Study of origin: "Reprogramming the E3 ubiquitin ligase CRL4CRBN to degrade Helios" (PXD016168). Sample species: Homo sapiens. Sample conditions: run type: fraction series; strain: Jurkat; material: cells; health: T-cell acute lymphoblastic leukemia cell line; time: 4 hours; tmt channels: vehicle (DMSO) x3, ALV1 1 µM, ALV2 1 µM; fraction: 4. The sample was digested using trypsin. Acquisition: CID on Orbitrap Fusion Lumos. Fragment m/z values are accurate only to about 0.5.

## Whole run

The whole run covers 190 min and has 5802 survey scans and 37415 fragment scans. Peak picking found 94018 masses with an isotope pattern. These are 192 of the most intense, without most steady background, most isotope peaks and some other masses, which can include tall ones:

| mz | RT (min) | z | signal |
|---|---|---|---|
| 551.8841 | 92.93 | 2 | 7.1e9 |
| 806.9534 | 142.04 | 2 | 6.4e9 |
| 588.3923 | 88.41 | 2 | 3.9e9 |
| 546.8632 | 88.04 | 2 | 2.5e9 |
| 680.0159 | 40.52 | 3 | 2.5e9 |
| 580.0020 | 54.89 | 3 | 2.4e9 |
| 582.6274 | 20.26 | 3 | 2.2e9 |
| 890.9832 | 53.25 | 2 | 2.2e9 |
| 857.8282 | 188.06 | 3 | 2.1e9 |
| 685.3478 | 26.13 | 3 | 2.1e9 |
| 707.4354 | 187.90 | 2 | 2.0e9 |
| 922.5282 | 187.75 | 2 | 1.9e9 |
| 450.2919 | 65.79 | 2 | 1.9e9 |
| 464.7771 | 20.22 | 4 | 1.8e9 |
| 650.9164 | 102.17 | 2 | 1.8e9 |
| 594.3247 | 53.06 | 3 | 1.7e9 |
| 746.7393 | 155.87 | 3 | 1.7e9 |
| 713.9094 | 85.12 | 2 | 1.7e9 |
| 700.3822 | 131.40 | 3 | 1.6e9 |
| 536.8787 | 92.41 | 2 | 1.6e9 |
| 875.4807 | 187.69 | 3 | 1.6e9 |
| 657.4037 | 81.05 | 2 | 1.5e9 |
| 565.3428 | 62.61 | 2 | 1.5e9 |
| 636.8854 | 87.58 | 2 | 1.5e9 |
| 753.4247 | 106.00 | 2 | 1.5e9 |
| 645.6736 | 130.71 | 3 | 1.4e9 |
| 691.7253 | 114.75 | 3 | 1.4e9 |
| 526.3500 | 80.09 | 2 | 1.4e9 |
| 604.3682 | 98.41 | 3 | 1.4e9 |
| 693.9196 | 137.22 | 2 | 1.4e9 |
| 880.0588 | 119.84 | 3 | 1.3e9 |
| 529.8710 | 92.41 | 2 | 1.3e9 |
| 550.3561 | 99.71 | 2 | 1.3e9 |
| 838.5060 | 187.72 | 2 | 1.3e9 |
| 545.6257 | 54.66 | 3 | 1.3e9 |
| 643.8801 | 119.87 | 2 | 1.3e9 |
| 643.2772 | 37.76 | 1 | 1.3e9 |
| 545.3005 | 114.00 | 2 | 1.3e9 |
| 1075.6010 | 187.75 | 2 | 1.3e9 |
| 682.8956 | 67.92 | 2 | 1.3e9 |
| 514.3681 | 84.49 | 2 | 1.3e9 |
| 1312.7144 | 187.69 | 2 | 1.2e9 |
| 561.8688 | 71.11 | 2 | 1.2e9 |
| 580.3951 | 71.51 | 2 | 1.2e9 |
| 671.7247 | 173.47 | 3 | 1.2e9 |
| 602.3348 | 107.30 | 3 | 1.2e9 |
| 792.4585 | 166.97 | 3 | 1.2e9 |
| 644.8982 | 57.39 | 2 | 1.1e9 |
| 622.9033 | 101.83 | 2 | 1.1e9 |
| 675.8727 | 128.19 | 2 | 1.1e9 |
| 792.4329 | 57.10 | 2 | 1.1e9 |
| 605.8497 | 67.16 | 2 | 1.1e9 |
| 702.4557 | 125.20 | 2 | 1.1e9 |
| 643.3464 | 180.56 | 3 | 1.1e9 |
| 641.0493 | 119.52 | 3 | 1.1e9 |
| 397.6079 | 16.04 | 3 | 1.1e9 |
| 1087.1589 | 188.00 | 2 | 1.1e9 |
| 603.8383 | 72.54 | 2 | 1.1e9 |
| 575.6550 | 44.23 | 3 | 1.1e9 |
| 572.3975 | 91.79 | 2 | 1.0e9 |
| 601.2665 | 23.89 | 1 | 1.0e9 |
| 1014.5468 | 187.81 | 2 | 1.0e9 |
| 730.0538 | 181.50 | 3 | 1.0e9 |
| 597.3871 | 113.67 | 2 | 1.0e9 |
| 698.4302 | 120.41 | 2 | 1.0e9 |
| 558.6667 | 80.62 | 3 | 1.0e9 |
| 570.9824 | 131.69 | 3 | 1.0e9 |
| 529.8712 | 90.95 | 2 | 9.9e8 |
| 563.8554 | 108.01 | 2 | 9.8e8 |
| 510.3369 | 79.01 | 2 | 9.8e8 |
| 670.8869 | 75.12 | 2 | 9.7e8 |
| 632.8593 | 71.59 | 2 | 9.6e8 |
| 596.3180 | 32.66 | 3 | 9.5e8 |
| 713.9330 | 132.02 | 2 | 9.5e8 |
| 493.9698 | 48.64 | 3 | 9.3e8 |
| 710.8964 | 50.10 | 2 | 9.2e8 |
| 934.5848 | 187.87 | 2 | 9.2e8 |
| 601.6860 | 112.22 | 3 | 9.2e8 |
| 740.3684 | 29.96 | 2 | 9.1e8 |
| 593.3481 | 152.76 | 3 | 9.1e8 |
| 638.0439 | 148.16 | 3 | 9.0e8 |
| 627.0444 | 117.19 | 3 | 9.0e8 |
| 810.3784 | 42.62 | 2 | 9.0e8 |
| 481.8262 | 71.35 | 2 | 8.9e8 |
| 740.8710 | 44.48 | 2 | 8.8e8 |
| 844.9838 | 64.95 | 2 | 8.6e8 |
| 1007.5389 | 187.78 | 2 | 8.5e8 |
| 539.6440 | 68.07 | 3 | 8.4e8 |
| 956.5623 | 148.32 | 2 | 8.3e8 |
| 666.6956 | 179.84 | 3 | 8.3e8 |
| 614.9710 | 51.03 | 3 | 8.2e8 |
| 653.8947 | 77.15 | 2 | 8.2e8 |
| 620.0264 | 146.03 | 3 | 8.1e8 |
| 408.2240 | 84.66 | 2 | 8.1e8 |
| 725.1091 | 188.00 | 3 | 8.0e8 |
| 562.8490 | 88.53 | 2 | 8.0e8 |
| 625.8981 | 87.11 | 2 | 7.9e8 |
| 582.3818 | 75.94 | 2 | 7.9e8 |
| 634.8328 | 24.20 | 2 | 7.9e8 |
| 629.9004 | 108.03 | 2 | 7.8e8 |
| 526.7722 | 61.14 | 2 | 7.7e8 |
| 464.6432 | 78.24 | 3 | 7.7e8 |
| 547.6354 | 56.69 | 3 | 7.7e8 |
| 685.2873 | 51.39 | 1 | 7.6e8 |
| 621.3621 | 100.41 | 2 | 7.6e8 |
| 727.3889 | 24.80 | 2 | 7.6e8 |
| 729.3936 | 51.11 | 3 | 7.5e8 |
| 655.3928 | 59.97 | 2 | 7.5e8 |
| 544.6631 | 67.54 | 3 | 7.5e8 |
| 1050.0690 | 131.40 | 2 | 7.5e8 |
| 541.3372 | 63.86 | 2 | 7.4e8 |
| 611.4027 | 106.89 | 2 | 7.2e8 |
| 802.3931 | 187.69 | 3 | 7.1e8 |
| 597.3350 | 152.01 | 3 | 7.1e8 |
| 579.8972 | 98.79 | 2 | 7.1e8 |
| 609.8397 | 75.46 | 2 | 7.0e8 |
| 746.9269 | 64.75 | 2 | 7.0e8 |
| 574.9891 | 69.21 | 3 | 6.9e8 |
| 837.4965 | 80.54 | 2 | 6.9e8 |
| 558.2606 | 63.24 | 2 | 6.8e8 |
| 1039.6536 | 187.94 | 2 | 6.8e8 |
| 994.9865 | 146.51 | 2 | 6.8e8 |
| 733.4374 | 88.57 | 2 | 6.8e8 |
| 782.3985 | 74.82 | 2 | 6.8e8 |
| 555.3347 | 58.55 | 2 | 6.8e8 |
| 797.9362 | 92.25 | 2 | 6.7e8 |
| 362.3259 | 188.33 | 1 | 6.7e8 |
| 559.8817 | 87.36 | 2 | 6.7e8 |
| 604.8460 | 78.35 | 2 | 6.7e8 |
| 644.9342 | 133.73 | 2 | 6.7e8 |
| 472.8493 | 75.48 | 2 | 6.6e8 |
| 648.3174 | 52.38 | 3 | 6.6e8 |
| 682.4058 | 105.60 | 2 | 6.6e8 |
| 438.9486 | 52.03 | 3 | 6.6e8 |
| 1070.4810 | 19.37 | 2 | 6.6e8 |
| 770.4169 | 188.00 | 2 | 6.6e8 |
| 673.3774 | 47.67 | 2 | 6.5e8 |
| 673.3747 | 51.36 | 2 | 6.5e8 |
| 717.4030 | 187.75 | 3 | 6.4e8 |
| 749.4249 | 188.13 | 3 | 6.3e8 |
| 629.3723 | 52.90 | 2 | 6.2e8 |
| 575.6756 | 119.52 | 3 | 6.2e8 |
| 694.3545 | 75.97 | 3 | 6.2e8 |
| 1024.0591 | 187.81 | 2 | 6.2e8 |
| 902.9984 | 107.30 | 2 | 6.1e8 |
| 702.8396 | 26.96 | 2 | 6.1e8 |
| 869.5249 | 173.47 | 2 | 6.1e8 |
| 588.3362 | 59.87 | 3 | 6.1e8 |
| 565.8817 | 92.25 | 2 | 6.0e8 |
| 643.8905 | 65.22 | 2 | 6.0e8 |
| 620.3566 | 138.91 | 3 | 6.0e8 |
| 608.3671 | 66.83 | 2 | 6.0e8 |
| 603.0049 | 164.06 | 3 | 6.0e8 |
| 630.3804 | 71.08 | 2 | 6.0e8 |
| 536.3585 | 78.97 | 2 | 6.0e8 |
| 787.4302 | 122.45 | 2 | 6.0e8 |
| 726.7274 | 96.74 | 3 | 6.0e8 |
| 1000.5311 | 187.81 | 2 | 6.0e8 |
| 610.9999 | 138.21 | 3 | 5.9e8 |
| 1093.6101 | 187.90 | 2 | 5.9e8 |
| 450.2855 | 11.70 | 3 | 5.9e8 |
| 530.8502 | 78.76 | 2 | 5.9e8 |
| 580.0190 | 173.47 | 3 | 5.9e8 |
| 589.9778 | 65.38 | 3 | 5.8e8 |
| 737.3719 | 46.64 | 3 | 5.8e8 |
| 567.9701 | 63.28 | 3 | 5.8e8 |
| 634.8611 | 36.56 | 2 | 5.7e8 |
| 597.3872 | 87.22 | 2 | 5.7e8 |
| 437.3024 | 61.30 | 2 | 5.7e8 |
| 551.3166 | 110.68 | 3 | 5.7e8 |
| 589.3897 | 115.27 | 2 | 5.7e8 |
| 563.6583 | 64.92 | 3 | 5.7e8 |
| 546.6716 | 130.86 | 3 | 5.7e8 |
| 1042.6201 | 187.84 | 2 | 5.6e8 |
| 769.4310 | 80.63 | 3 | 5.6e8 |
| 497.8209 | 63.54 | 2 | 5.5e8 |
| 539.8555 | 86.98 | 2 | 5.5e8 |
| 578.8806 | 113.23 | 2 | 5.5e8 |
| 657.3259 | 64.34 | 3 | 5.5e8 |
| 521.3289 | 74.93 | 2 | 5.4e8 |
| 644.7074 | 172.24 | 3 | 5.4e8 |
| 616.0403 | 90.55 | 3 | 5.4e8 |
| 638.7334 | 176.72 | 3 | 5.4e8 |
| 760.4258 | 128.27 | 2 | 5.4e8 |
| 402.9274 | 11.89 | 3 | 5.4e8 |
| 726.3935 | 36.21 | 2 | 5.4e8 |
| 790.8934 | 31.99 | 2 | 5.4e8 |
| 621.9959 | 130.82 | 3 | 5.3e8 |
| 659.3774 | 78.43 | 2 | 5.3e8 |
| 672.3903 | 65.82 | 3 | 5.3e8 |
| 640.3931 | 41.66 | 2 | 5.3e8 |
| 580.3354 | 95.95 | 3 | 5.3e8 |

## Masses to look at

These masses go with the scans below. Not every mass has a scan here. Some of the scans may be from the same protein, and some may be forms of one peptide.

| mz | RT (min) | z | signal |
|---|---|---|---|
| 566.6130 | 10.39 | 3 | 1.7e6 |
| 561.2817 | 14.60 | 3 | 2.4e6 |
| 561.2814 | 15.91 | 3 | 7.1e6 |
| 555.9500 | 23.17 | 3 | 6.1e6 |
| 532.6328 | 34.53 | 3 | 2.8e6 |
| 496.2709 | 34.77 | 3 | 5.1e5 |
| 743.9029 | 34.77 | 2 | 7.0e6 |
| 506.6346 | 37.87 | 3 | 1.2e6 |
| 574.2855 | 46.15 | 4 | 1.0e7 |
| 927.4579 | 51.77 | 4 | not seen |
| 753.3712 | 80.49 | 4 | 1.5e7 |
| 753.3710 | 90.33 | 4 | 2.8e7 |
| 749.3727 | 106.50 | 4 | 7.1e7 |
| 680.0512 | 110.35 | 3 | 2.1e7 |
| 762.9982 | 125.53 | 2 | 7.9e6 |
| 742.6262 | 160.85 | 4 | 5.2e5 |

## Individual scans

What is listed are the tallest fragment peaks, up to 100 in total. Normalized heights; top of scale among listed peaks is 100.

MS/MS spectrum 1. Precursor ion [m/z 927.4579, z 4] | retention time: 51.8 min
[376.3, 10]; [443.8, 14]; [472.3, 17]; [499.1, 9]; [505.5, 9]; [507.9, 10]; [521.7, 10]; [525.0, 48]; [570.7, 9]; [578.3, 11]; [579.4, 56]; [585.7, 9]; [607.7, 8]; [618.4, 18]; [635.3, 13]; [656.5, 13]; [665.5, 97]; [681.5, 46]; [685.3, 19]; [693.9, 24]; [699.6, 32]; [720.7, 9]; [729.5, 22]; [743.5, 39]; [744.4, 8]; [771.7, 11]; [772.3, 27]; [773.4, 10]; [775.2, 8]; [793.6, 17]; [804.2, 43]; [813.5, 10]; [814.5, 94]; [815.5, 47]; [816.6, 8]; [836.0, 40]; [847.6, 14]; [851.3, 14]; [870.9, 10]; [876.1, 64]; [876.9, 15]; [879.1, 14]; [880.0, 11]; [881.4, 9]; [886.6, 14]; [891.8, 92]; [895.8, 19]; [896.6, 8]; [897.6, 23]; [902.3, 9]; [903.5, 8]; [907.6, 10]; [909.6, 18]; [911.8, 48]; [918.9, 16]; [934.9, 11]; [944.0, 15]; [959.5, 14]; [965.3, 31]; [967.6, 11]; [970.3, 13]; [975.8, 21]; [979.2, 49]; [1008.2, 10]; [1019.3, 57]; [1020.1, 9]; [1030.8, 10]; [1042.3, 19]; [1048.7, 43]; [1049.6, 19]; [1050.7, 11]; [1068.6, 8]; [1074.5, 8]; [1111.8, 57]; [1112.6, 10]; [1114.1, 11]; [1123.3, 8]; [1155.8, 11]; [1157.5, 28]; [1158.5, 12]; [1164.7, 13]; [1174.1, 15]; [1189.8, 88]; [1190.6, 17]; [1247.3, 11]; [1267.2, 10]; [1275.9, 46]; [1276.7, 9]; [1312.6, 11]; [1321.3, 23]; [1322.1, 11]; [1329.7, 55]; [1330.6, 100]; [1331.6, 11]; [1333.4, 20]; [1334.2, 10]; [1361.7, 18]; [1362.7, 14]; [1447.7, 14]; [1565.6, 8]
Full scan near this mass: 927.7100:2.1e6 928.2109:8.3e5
Best candidate: [TMT6plex]-GSGFGHNGVDGN[Deamidated]GVGQSQAGSGSTPSEPHPVLEK[TMT6plex]
Match confidence: 95%
From: YTH domain-containing family protein 2 (YTHDF2, Q9Y5A9)
Fragment matches:
  376.3 y(1)
  618.4 y(3)
  814.5 y(5)
  1048.7 y(7)
  525.0 y(7)^2+
  1361.7 y(10)
  681.5 y(10)^2+
  804.2 y(13)^2+
  847.6 y(14)^2+
  876.1 y(15)^2+
  975.8 y(17)^2+
  1019.3 y(18)^2+
  1111.8 y(20)^2+
  1189.8 y(22)^2+
  1247.3 y(23)^2+
  1275.9 y(24)^2+
  1333.4 y(25)^2+
  1565.6 y(30)^2+
  578.3 b(4)
  635.3 b(5)
  772.3 b(6)
  443.8 b(7)^2+
  472.3 b(8)^2+
  1157.5 b(10)
  579.4 b(10)^2+
  665.5 b(12)^2+
  693.9 b(13)^2+
  743.5 b(14)^2+
  836.0 b(16)^2+
  1123.3 b(23)^2+
  965.3 b(29)^3+
  1114.1 b(23)-H2O^2+
  979.2 b(19)^2+ or y(28)^3+
  1329.7 b(12) or b(27)^2+
  773.4 b(6) M+1
  815.5 y(5) M+1
  1049.6 y(7) M+1
  1158.5 b(10) M+1
  1362.7 y(10) M+1

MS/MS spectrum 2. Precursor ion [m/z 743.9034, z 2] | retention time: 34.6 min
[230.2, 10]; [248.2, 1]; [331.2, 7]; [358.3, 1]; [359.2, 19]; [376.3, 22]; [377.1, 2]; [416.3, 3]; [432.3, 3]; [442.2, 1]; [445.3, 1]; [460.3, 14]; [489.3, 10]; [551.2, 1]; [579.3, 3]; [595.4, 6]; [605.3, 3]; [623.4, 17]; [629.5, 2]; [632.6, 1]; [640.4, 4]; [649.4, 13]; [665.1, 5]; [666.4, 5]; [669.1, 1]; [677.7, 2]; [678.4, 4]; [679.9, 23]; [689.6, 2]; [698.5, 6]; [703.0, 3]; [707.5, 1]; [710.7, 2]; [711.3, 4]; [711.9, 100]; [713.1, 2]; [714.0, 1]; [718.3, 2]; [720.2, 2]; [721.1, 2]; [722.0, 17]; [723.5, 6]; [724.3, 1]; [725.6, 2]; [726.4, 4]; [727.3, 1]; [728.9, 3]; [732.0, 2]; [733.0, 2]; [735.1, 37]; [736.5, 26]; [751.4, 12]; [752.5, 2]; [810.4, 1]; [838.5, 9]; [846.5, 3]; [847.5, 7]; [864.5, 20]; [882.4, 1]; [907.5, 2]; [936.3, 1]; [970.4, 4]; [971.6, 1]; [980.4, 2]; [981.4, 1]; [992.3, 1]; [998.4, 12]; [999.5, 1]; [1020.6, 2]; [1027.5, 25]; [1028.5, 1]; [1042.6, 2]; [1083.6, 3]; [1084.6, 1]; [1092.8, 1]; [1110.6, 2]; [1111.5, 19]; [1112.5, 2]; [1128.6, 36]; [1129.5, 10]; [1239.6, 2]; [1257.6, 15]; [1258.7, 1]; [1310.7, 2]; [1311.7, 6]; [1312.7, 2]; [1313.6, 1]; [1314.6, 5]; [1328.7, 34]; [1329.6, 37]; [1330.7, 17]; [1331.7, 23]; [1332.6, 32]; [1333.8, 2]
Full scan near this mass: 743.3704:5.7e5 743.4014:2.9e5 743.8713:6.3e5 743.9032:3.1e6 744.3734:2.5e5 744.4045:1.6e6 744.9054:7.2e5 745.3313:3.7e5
Best candidate: [TMT6plex]-ETYQSC[Carbamidomethyl]LK[TMT6plex]
Match confidence: 99%
From: Origin recognition complex subunit 6 (ORC6, Q9Y5N6)
Fragment matches:
  376.3 y(1)
  489.3 y(2)
  649.4 y(3)
  736.5 y(4)
  864.5 y(5)
  1027.5 y(6)
  1128.6 y(7)
  359.2 b(1)
  460.3 b(2)
  623.4 b(3)
  751.4 b(4)
  838.5 b(5)
  998.4 b(6)
  1111.5 b(7)
  846.5 y(5)-H2O
  847.5 y(5)-NH3
  605.3 b(3)-H2O
  331.2 a(1)
  432.3 a(2)
  595.4 a(3)
  723.5 a(4)
  970.4 a(6)
  1083.6 a(7)
  735.1 precursor-H2O^2+
  377.1 y(1) M+1
  752.5 b(4) M+1
  999.5 b(6) M+1
  1028.5 y(6) M+1
  1112.5 b(7) M+1
  1129.5 y(7) M+1

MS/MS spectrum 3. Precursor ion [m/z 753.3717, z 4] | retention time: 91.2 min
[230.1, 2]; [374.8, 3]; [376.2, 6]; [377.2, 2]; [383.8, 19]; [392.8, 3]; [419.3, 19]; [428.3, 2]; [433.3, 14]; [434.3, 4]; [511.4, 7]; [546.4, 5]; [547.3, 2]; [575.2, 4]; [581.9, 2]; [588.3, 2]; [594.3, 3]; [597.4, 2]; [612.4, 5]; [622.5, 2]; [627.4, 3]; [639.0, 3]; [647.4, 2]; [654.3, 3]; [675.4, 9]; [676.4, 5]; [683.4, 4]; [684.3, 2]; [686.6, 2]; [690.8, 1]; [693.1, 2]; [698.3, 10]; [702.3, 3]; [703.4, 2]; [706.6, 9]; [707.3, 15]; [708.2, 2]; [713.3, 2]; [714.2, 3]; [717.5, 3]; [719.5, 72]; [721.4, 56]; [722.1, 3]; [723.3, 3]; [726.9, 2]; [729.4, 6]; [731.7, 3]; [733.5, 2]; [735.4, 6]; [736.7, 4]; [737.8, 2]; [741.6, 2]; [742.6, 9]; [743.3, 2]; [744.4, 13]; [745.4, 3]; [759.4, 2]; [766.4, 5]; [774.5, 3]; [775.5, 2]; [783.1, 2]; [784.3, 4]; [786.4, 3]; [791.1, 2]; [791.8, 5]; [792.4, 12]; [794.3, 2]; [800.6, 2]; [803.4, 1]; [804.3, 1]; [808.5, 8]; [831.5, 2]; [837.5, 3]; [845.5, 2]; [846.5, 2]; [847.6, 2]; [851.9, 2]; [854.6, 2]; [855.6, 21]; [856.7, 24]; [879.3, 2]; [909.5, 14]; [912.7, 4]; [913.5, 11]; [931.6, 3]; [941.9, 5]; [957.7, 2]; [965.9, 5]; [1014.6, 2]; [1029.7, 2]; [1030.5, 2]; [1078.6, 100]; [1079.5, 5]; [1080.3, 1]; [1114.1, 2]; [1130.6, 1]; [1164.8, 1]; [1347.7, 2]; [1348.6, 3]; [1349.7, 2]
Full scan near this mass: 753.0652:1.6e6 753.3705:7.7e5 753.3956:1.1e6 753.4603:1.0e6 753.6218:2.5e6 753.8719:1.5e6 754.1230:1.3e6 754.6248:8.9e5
Best candidate: [TMT6plex]-APLTATAPQLDDEEMYSAHM[Oxidation]PAHLR
Match confidence: 60%
Next best: [TMT6plex]-APLTATAPQLDDEEM[Oxidation]YSAHMPAHLR - 30%
Too few site-determining ions to place the modification firmly.
From: Marginal zone B- and B1-cell-specific protein (MZB1, Q8WU39)
Fragment matches under the best match:
  909.5 y(15)^2+
  965.9 y(16)^2+
  1078.6 y(18)^2+
  719.5 y(18)^3+
  1114.1 y(19)^2+
  511.4 b(3)
  612.4 b(4)
  683.4 b(5)
  855.6 b(7)
  594.3 b(4)-H2O
  766.4 b(6)-H2O
  837.5 b(7)-H2O
  684.3 b(5) M+1

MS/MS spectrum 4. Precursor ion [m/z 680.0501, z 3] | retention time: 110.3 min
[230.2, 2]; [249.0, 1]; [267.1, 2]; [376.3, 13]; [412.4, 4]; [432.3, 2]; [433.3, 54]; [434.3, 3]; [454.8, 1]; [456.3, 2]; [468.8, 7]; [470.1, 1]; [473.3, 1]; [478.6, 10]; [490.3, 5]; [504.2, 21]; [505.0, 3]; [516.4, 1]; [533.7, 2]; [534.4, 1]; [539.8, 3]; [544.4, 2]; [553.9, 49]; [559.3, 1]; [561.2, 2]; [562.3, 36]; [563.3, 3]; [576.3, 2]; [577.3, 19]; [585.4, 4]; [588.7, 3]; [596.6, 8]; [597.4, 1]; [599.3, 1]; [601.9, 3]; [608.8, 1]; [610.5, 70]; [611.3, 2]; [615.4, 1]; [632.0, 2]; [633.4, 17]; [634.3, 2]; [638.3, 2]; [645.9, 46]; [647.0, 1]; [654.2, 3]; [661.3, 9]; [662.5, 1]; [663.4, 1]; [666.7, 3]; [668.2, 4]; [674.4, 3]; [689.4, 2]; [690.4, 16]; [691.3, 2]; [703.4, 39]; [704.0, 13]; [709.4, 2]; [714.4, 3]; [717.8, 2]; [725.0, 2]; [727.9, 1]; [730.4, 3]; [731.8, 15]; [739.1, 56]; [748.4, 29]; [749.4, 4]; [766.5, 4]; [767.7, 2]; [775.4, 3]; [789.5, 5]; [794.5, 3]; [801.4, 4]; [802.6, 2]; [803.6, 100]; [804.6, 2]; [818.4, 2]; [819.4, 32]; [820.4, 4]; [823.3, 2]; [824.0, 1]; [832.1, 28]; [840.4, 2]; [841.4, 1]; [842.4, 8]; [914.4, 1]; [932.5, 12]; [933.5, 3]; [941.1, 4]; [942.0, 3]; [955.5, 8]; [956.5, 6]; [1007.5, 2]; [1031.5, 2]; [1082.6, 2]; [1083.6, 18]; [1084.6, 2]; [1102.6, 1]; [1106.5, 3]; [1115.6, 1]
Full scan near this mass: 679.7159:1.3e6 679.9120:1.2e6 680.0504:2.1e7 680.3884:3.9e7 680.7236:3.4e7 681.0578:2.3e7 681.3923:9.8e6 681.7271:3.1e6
Best candidate: [TMT6plex]-NDHINLAVLADAEGK[TMT6plex]
Match confidence: 99%
From: Uncharacterized protein KIAA2013 (KIAA2013, Q8IYS2)
Fragment matches:
  376.3 y(1)
  433.3 y(2)
  562.3 y(3)
  633.4 y(4)
  748.4 y(5)
  819.4 y(6)
  932.5 y(7)
  412.4 b(5)^2+
  468.8 b(6)^2+
  1007.5 b(7)
  504.2 b(7)^2+
  1106.5 b(8)
  553.9 b(8)^2+
  610.5 b(9)^2+
  645.9 b(10)^2+
  703.4 b(11)^2+
  739.1 b(12)^2+
  803.6 b(13)^2+
  832.1 b(14)^2+
  801.4 y(6)-H2O
  434.3 y(2) M+1
  563.3 y(3) M+1
  634.3 y(4) M+1
  749.4 y(5) M+1
  802.6 y(6)-H2O M+1
  820.4 y(6) M+1
  933.5 y(7) M+1

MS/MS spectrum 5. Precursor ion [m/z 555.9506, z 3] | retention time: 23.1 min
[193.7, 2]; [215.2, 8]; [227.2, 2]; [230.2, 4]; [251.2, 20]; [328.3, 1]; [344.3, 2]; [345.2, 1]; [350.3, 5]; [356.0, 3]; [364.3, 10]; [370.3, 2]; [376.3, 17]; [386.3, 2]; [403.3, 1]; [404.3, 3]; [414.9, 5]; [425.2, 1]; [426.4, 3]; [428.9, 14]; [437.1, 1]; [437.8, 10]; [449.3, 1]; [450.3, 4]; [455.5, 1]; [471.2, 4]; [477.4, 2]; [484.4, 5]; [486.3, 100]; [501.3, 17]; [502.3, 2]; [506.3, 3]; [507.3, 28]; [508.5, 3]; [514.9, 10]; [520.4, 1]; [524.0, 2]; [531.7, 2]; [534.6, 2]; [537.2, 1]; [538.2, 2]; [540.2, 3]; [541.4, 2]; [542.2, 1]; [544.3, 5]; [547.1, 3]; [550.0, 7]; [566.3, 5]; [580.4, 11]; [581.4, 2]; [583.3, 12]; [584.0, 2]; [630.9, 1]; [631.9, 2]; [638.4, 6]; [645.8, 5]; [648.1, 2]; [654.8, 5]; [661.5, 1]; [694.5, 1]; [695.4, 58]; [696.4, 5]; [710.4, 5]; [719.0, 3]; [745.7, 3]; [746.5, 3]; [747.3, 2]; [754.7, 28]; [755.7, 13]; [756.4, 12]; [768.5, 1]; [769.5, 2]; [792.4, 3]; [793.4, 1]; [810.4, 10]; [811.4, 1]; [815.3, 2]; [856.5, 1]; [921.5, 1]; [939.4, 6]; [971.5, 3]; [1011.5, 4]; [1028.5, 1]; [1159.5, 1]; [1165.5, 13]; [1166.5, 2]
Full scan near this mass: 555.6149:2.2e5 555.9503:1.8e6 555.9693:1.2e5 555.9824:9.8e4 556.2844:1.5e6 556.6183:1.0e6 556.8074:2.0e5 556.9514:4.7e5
Best candidate: [TMT6plex]-RDPEEDGMMK[TMT6plex]
Match confidence: 99%
From: Cohesin subunit SA-2 (STAG2, Q8N3U4)
Fragment matches:
  376.3 y(1)
  507.3 y(2)
  638.4 y(3)
  695.4 y(4)
  810.4 y(5)
  939.4 y(6)
  1165.5 y(8)
  583.3 y(8)^2+
  193.7 b(1)^2+
  501.3 b(2)
  251.2 b(2)^2+
  364.3 b(4)^2+
  856.5 b(5)
  428.9 b(5)^2+
  971.5 b(6)
  486.3 b(6)^2+
  1028.5 b(7)
  514.9 b(7)^2+
  1159.5 b(8)
  645.8 b(9)^2+
  792.4 y(5)-H2O
  710.4 b(4)-NH3
  1011.5 b(7)-NH3
  580.4 b(3)-H2O or b(8)^2+
  502.3 b(2) M+1
  508.5 y(2) M+1
  696.4 y(4) M+1
  793.4 y(5)-H2O M+1
  811.4 y(5) M+1
  1166.5 y(8) M+1

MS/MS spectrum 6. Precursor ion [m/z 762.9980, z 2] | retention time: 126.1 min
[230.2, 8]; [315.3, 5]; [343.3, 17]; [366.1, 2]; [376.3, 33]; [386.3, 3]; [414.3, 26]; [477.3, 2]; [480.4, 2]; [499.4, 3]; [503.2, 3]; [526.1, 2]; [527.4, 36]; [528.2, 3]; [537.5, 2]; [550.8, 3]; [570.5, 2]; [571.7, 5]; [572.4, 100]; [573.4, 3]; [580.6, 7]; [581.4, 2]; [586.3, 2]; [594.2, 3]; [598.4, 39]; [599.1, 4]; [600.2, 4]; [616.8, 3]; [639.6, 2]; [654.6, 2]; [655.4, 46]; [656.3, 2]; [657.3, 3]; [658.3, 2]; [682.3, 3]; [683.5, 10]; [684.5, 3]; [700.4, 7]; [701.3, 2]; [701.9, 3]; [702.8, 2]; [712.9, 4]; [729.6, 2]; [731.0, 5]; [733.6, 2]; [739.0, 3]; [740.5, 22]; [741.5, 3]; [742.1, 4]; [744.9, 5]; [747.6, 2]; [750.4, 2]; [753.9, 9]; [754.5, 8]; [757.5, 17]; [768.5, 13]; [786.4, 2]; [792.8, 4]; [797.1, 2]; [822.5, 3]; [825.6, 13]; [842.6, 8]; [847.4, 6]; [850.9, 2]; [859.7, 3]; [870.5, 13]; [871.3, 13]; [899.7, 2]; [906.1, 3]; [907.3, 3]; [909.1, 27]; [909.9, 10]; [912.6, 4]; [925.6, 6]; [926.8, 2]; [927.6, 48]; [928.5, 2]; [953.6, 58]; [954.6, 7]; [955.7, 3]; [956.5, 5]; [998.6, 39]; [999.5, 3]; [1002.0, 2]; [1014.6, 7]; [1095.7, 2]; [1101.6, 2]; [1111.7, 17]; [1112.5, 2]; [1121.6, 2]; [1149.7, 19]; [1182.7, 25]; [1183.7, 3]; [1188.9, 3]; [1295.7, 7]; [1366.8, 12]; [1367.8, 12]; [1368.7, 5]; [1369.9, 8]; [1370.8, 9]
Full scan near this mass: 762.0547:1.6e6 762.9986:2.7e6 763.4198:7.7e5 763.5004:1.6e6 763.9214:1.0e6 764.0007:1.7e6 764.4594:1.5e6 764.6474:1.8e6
Best candidate: [TMT6plex]-LALAGIGQPVK[TMT6plex]
Match confidence: 99%
From: Targeting protein for Xklp2 (TPX2, Q9ULW0)
Fragment matches:
  376.3 y(1)
  572.4 y(3)
  700.4 y(4)
  757.5 y(5)
  870.5 y(6)
  927.6 y(7)
  998.6 y(8)
  1111.7 y(9)
  1182.7 y(10)
  343.3 b(1)
  414.3 b(2)
  527.4 b(3)
  598.4 b(4)
  655.4 b(5)
  768.5 b(6)
  825.6 b(7)
  953.6 b(8)
  1149.7 b(10)
  683.5 y(4)-NH3
  750.4 b(6)-H2O
  315.3 a(1)
  386.3 a(2)
  499.4 a(3)
  570.5 a(4)
  925.6 a(8)
  740.5 y(5)-NH3 or a(6)
  753.9 precursor-H2O^2+
  528.2 b(3) M+1
  573.4 y(3) M+1
  656.3 b(5) M+1
  684.5 y(4)-NH3 M+1
  701.3 y(4) M+1
  928.5 y(7) M+1
  954.6 b(8) M+1
  999.5 y(8) M+1
  1112.5 y(9) M+1
  1183.7 y(10) M+1

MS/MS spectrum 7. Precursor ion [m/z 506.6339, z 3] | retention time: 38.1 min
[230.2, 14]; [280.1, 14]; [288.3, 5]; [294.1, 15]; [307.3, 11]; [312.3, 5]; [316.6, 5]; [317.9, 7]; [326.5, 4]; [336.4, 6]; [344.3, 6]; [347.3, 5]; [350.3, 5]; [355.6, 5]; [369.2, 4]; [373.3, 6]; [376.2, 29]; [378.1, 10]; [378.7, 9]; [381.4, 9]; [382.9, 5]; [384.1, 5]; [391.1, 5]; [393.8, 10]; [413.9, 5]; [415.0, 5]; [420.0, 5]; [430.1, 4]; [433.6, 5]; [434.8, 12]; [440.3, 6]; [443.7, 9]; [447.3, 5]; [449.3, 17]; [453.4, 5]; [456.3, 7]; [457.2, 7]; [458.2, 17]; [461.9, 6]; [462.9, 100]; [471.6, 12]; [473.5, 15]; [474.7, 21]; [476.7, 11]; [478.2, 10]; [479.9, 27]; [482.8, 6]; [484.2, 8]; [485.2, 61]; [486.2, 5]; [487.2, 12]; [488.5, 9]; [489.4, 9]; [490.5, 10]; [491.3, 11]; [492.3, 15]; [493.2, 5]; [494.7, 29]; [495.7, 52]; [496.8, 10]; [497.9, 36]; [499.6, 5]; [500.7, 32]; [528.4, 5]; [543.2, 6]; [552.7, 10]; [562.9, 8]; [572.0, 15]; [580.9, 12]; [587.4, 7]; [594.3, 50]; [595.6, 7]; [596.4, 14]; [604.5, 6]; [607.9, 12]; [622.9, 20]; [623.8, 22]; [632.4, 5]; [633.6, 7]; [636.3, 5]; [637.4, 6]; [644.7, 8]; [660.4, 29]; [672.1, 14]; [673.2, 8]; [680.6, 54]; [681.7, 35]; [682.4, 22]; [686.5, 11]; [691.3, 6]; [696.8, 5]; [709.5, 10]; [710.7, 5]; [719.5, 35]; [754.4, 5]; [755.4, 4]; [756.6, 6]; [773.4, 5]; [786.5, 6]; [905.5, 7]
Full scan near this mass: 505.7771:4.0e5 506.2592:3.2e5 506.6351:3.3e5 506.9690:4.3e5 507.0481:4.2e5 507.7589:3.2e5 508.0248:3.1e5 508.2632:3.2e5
Best candidate: [TMT6plex]-NIRPVDMSK[TMT6plex]
Match confidence: 99%
From: EH domain-binding protein 1 (EHBP1, Q8NDI1)
Fragment matches:
  376.2 y(1)
  594.3 y(3)
  709.5 y(4)
  905.5 y(6)
  344.3 b(1)
  307.3 b(3)^2+
  462.9 b(6)^2+
  572.0 b(8)^2+
  596.4 b(3)-NH3
  500.7 precursor-H2O^3+

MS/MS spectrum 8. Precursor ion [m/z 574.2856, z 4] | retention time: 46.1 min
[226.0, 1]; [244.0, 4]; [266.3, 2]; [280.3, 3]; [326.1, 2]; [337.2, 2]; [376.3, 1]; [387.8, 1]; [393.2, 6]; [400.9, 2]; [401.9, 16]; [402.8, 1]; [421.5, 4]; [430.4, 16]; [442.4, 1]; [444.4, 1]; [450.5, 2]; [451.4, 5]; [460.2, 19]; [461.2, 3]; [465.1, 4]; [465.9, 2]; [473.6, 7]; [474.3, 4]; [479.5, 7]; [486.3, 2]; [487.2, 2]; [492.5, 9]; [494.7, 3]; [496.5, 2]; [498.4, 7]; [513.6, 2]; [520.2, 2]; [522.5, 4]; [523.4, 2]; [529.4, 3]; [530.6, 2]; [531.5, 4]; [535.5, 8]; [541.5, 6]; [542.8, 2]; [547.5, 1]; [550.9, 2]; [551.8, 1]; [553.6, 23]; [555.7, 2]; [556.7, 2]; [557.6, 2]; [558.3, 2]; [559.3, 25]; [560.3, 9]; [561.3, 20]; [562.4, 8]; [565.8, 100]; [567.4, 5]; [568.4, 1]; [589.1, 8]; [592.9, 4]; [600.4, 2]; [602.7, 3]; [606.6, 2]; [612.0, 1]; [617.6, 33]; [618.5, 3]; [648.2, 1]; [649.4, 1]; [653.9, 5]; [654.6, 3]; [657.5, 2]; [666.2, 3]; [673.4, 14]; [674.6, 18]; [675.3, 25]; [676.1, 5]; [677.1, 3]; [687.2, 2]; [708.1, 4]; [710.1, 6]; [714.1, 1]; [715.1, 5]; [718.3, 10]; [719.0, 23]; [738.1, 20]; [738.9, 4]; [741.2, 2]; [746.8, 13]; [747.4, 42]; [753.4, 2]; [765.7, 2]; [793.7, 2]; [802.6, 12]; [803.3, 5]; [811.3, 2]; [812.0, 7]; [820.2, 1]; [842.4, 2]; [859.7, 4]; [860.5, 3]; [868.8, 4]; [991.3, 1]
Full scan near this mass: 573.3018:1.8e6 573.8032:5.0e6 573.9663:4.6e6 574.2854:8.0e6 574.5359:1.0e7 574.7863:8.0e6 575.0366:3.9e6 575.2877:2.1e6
Best candidate: [TMT6plex]-MVVNEGSDGGQSVYHVHLH
Match confidence: 99%
From: Adenosine 5'-monophosphoramidase HINT1 (HINT1, P49773)
Fragment matches:
  589.1 y(10)^2+
  617.6 y(11)^2+
  675.3 y(12)^2+
  718.3 y(13)^2+
  746.8 y(14)^2+
  460.2 b(2)
  559.3 b(3)
  673.4 b(4)
  401.9 b(5)^2+
  430.4 b(6)^2+
  738.1 y(14)-H2O^2+
  802.6 b(5) or y(15)-H2O^2+
  461.2 b(2) M+1

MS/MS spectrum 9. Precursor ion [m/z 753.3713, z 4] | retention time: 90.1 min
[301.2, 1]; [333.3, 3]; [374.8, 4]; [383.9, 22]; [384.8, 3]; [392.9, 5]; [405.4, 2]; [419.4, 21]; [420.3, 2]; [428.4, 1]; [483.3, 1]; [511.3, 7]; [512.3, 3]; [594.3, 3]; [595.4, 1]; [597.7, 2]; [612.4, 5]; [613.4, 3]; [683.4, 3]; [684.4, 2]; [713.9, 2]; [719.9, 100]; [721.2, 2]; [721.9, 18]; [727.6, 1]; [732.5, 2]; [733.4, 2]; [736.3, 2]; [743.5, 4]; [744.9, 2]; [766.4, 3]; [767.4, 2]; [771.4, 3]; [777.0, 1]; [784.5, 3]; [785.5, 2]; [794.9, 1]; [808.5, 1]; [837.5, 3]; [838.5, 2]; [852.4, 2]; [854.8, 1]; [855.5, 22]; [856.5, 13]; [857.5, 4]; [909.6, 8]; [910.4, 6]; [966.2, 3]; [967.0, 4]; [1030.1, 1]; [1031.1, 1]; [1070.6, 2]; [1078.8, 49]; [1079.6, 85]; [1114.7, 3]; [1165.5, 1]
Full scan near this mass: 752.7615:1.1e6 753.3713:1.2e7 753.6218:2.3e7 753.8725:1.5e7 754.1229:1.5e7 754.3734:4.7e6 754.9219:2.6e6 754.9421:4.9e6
Best candidate: [TMT6plex]-APLTATAPQLDDEEM[Oxidation]YSAHMPAHLR
Match confidence: 55%
Next best: [TMT6plex]-APLTATAPQLDDEEMYSAHM[Oxidation]PAHLR - 35%
Too few site-determining ions to place the modification firmly.
From: Marginal zone B- and B1-cell-specific protein (MZB1, Q8WU39)
Fragment matches under the best match:
  909.6 y(15)^2+
  1078.8 y(18)^2+
  511.3 b(3)
  612.4 b(4)
  683.4 b(5)
  784.5 b(6)
  855.5 b(7)
  594.3 b(4)-H2O
  766.4 b(6)-H2O
  383.9 b(6)-H2O^2+
  837.5 b(7)-H2O
  419.4 b(7)-H2O^2+
  512.3 b(3) M+1
  595.4 b(4)-H2O M+1
  767.4 b(6)-H2O M+1
  785.5 b(6) M+1
  838.5 b(7)-H2O M+1
  856.5 b(7) M+1

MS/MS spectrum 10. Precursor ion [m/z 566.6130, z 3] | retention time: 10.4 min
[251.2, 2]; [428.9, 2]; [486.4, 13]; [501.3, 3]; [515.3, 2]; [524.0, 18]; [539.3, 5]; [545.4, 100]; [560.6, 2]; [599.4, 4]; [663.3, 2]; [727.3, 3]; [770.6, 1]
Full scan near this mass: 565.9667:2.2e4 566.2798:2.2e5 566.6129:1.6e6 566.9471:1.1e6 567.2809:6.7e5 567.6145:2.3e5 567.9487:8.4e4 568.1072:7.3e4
Best candidate: [TMT6plex]-RDPEEDGM[Oxidation]M[Oxidation]K[TMT6plex]
Match confidence: 90%
From: Cohesin subunit SA-2 (STAG2, Q8N3U4)
Fragment matches:
  599.4 y(8)^2+
  501.3 b(2)
  486.4 y(6)^2+ or b(6)^2+
  560.6 precursor-H2O^3+

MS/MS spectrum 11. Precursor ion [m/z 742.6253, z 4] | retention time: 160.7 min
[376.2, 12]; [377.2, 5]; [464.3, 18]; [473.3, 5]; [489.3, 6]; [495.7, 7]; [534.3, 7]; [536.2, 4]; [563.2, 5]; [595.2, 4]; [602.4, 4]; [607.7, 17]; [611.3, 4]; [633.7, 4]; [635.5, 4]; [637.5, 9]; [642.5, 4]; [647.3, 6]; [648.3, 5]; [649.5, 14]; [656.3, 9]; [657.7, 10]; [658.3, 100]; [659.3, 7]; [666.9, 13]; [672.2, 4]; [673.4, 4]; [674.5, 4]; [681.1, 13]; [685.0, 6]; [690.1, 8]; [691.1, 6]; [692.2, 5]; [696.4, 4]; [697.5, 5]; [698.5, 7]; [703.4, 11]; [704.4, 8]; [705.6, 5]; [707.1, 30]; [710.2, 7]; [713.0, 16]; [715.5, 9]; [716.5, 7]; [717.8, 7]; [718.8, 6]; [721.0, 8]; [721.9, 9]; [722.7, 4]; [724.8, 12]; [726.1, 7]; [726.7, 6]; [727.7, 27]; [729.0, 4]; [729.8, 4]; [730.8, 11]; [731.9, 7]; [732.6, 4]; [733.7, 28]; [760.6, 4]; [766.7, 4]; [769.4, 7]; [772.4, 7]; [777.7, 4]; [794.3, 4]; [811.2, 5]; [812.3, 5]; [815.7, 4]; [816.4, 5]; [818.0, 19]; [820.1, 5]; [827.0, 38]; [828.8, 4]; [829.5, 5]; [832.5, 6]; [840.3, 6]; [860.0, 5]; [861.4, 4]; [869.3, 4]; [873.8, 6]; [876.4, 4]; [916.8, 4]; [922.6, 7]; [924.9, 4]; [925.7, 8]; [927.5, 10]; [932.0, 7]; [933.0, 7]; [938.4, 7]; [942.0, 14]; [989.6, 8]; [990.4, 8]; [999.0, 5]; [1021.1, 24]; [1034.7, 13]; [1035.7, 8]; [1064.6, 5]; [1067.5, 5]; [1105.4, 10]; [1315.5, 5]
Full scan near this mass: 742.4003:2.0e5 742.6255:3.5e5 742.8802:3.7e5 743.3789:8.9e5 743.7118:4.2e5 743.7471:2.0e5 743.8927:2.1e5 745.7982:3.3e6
Best candidate: [TMT6plex]-C[Carbamidomethyl]VLTHSPTWIIDPIDGTC[Carbamidomethyl]NFVHR
Match confidence: 99%
From: Inositol monophosphatase 2 (IMPA2, O14732)
Fragment matches:
  672.2 y(5)
  832.5 y(6)
  1105.4 y(9)
  1315.5 y(11)
  658.3 y(11)^2+
  1021.1 y(17)^2+
  681.1 y(17)^3+
  489.3 b(2)
  602.4 b(3)
  703.4 b(4)
  927.5 b(6)
  464.3 b(6)^2+
  656.3 b(9)^2+
  713.0 b(10)^2+
  827.0 b(12)^2+
  649.5 y(11)-H2O^2+
  818.0 b(12)-H2O^2+

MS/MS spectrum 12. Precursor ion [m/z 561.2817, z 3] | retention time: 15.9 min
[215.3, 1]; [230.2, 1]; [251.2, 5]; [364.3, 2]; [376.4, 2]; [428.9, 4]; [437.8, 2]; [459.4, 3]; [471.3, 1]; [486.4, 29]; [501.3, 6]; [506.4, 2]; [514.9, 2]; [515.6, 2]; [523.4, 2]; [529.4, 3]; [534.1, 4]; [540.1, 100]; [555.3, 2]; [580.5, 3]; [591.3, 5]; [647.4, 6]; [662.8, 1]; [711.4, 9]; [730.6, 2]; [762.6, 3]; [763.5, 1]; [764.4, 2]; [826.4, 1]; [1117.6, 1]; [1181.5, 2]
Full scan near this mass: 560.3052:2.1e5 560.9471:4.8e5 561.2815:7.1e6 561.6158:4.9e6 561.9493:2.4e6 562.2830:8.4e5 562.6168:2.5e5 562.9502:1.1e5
Compared with scan 5, this peptide measures about 15.99 Da heavier. Recurring here: scan 5's b(2), b(2)^2+, b(4)^2+, b(5)^2+, b(6)^2+, b(7)^2+ and y(1). Moved by the same mass, divided by the ion's charge: that scan's y(2) to 523.4, y(4) to 711.4, y(5) to 826.4, y(8) to 1181.5, y(8)^2+ to 591.3.
Best candidate: [TMT6plex]-RDPEEDGMM[Oxidation]K[TMT6plex]
Match confidence: 98%
From: Cohesin subunit SA-2 (STAG2, Q8N3U4)
Fragment matches:
  376.4 y(1)
  523.4 y(2)
  711.4 y(4)
  826.4 y(5)
  1181.5 y(8)
  591.3 y(8)^2+
  501.3 b(2)
  251.2 b(2)^2+
  364.3 b(4)^2+
  428.9 b(5)^2+
  486.4 b(6)^2+
  514.9 b(7)^2+
  555.3 precursor-H2O^3+

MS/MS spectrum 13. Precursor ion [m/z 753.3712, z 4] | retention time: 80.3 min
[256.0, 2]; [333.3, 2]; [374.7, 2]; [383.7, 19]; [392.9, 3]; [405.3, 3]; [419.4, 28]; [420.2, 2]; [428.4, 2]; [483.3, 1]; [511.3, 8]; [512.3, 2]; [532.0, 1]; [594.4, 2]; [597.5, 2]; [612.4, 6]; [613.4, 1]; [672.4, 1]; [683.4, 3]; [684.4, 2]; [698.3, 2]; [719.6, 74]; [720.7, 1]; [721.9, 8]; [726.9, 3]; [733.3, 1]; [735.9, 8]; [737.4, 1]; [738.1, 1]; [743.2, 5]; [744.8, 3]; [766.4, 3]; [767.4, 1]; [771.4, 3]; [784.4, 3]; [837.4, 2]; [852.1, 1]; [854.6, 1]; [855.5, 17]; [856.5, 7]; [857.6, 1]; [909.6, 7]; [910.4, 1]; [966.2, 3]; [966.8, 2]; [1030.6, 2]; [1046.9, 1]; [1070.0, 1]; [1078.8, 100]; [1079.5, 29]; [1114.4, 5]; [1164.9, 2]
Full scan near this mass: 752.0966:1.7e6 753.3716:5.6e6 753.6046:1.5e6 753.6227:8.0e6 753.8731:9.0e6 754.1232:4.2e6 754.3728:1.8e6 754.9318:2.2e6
Best candidate: [TMT6plex]-APLTATAPQLDDEEMYSAHM[Oxidation]PAHLR
Match confidence: 45%
Next best: [TMT6plex]-APLTATAPQLDDEEM[Oxidation]YSAHMPAHLR - 40%
Too few site-determining ions to place the modification firmly.
From: Marginal zone B- and B1-cell-specific protein (MZB1, Q8WU39)
Fragment matches under the best match:
  909.6 y(15)^2+
  966.2 y(16)^2+
  1078.8 y(18)^2+
  719.6 y(18)^3+
  1114.4 y(19)^2+
  743.2 y(19)^3+
  511.3 b(3)
  612.4 b(4)
  683.4 b(5)
  784.4 b(6)
  855.5 b(7)
  594.4 b(4)-H2O
  766.4 b(6)-H2O
  383.7 b(6)-H2O^2+
  837.4 b(7)-H2O
  419.4 b(7)-H2O^2+
  512.3 b(3) M+1
  613.4 b(4) M+1
  684.4 b(5) M+1
  767.4 b(6)-H2O M+1
  856.5 b(7) M+1

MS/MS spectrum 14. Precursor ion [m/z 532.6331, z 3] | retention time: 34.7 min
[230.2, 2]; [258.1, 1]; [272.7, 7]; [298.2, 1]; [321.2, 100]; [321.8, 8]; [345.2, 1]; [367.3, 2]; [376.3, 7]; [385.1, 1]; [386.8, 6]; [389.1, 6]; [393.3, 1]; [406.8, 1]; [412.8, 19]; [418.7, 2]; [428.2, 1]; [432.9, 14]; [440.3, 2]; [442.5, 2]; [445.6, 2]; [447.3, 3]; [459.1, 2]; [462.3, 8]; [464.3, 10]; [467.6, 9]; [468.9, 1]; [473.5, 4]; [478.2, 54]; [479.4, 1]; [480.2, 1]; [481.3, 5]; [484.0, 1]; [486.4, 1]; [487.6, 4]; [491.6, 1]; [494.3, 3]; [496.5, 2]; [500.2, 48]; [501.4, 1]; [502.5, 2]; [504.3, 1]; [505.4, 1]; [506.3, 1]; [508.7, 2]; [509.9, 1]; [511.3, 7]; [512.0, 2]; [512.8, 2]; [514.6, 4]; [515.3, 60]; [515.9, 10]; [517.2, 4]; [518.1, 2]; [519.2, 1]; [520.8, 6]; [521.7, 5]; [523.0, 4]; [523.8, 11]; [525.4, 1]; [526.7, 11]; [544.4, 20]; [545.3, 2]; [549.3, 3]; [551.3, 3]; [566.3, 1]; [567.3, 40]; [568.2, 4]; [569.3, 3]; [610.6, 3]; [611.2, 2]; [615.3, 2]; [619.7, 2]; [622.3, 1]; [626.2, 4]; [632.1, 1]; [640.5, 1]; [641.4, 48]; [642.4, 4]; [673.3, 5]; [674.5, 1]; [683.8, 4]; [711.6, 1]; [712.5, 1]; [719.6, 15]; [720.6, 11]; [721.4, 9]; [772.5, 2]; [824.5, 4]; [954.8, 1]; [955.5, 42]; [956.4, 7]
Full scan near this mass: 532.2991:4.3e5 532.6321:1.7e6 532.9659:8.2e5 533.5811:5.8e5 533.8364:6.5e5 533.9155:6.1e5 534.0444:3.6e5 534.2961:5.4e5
Best candidate: [TMT6plex]-HTVPC[Carbamidomethyl]MPPAK[TMT6plex]
Match confidence: 99%
From: Targeting protein for Xklp2 (TPX2, Q9ULW0)
Fragment matches:
  376.3 y(1)
  447.3 y(2)
  544.4 y(3)
  272.7 y(3)^2+
  641.4 y(4)
  321.2 y(4)^2+
  772.5 y(5)
  386.8 y(5)^2+
  515.3 y(7)^2+
  615.3 y(9)^2+
  367.3 b(1)
  567.3 b(3)
  824.5 b(5)
  412.8 b(5)^2+
  955.5 b(6)
  478.2 b(6)^2+
  549.3 b(3)-H2O
  440.3 a(2)
  545.3 y(3) M+1
  568.2 b(3) M+1
  642.4 y(4) M+1
  956.4 b(6) M+1

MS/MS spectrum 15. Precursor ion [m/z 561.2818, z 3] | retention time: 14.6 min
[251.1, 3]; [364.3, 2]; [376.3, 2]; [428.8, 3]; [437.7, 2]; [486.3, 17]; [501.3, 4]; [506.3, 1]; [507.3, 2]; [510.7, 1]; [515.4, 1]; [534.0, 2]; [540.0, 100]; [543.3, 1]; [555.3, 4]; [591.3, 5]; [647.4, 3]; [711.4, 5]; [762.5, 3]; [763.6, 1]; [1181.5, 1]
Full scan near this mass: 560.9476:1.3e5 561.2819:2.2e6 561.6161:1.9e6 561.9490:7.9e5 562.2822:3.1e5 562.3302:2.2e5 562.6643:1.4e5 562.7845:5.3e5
Same precursor as scan 12. A modification may sit on another residue here, which would move the fragments between the two sites. Shared peaks include scan 12's b(2), b(2)^2+, b(5)^2+, b(6)^2+, y(1), y(4), y(8) and y(8)^2+.
Best candidate: [TMT6plex]-RDPEEDGM[Oxidation]MK[TMT6plex]
Match confidence: 75%
Next best: [TMT6plex]-RDPEEDGMM[Oxidation]K[TMT6plex] - 20%
Too few site-determining ions to place the modification firmly.
From: Cohesin subunit SA-2 (STAG2, Q8N3U4)
Fragment matches under the best match:
  376.3 y(1)
  507.3 y(2)
  711.4 y(4)
  1181.5 y(8)
  591.3 y(8)^2+
  501.3 b(2)
  251.1 b(2)^2+
  428.8 b(5)^2+
  486.3 b(6)^2+
  555.3 precursor-H2O^3+

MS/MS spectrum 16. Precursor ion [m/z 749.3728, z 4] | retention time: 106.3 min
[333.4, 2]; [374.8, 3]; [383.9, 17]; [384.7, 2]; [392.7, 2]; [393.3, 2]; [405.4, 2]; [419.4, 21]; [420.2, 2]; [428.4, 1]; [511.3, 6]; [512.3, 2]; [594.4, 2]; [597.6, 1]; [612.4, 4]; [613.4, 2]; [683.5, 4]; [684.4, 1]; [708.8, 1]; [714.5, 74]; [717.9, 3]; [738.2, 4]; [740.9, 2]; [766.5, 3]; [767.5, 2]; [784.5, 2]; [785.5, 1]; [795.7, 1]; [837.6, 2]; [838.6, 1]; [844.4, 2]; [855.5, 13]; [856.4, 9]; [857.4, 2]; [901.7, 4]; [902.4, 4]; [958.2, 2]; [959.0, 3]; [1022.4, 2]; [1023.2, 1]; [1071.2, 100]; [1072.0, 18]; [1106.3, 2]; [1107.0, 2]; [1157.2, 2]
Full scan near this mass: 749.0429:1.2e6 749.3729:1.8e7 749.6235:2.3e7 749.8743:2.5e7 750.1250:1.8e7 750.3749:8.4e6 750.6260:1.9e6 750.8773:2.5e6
Best candidate: [TMT6plex]-APLTATAPQLDDEEMYSAHMPAHLR
Match confidence: 90%
From: Marginal zone B- and B1-cell-specific protein (MZB1, Q8WU39)
Fragment matches:
  901.7 y(15)^2+
  958.2 y(16)^2+
  511.3 b(3)
  612.4 b(4)
  683.5 b(5)
  855.5 b(7)
  766.5 b(6)-H2O
  383.9 b(6)-H2O^2+
  419.4 b(7)-H2O^2+
  512.3 b(3) M+1
  613.4 b(4) M+1
  684.4 b(5) M+1
  767.5 b(6)-H2O M+1
  856.4 b(7) M+1

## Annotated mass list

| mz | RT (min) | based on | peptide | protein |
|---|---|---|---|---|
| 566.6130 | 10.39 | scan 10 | [TMT6plex]-RDPEEDGM[Oxidation]M[Oxidation]K[TMT6plex] | STAG2 |
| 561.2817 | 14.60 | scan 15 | [TMT6plex]-RDPEEDGM[Oxidation]MK[TMT6plex] (site uncertain) | STAG2 |
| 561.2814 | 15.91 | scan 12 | [TMT6plex]-RDPEEDGMM[Oxidation]K[TMT6plex] | STAG2 |
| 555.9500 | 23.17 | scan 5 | [TMT6plex]-RDPEEDGMMK[TMT6plex] | STAG2 |
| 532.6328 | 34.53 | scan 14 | [TMT6plex]-HTVPC[Carbamidomethyl]MPPAK[TMT6plex] | TPX2 |
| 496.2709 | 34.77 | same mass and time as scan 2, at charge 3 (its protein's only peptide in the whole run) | [TMT6plex]-ETYQSC[Carbamidomethyl]LK[TMT6plex] | ORC6 (rests on one peptide) |
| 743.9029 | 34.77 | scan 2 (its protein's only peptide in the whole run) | [TMT6plex]-ETYQSC[Carbamidomethyl]LK[TMT6plex] | ORC6 (rests on one peptide) |
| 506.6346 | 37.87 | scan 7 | [TMT6plex]-NIRPVDMSK[TMT6plex] | EHBP1 |
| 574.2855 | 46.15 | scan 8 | [TMT6plex]-MVVNEGSDGGQSVYHVHLH | HINT1 |
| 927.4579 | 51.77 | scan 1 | [TMT6plex]-GSGFGHNGVDGN[Deamidated]GVGQSQAGSGSTPSEPHPVLEK[TMT6plex] | YTHDF2 |
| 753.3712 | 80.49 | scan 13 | [TMT6plex]-APLTATAPQLDDEEMYSAHM[Oxidation]PAHLR (site uncertain) | MZB1 |
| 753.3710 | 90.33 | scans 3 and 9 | [TMT6plex]-APLTATAPQLDDEEMYSAHM[Oxidation]PAHLR (site uncertain) | MZB1 |
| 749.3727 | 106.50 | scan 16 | [TMT6plex]-APLTATAPQLDDEEMYSAHMPAHLR | MZB1 |
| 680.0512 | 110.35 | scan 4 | [TMT6plex]-NDHINLAVLADAEGK[TMT6plex] | KIAA2013 |
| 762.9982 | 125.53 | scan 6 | [TMT6plex]-LALAGIGQPVK[TMT6plex] | TPX2 |
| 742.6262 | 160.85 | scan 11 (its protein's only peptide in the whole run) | [TMT6plex]-C[Carbamidomethyl]VLTHSPTWIIDPIDGTC[Carbamidomethyl]NFVHR | IMPA2 (rests on one peptide) |

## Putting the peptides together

- Scans 6 and 14: 2 peptides of Targeting protein for Xklp2 (TPX2, Q9ULW0). These scans cover residues 194-203 and 238-248 of its 747 residues.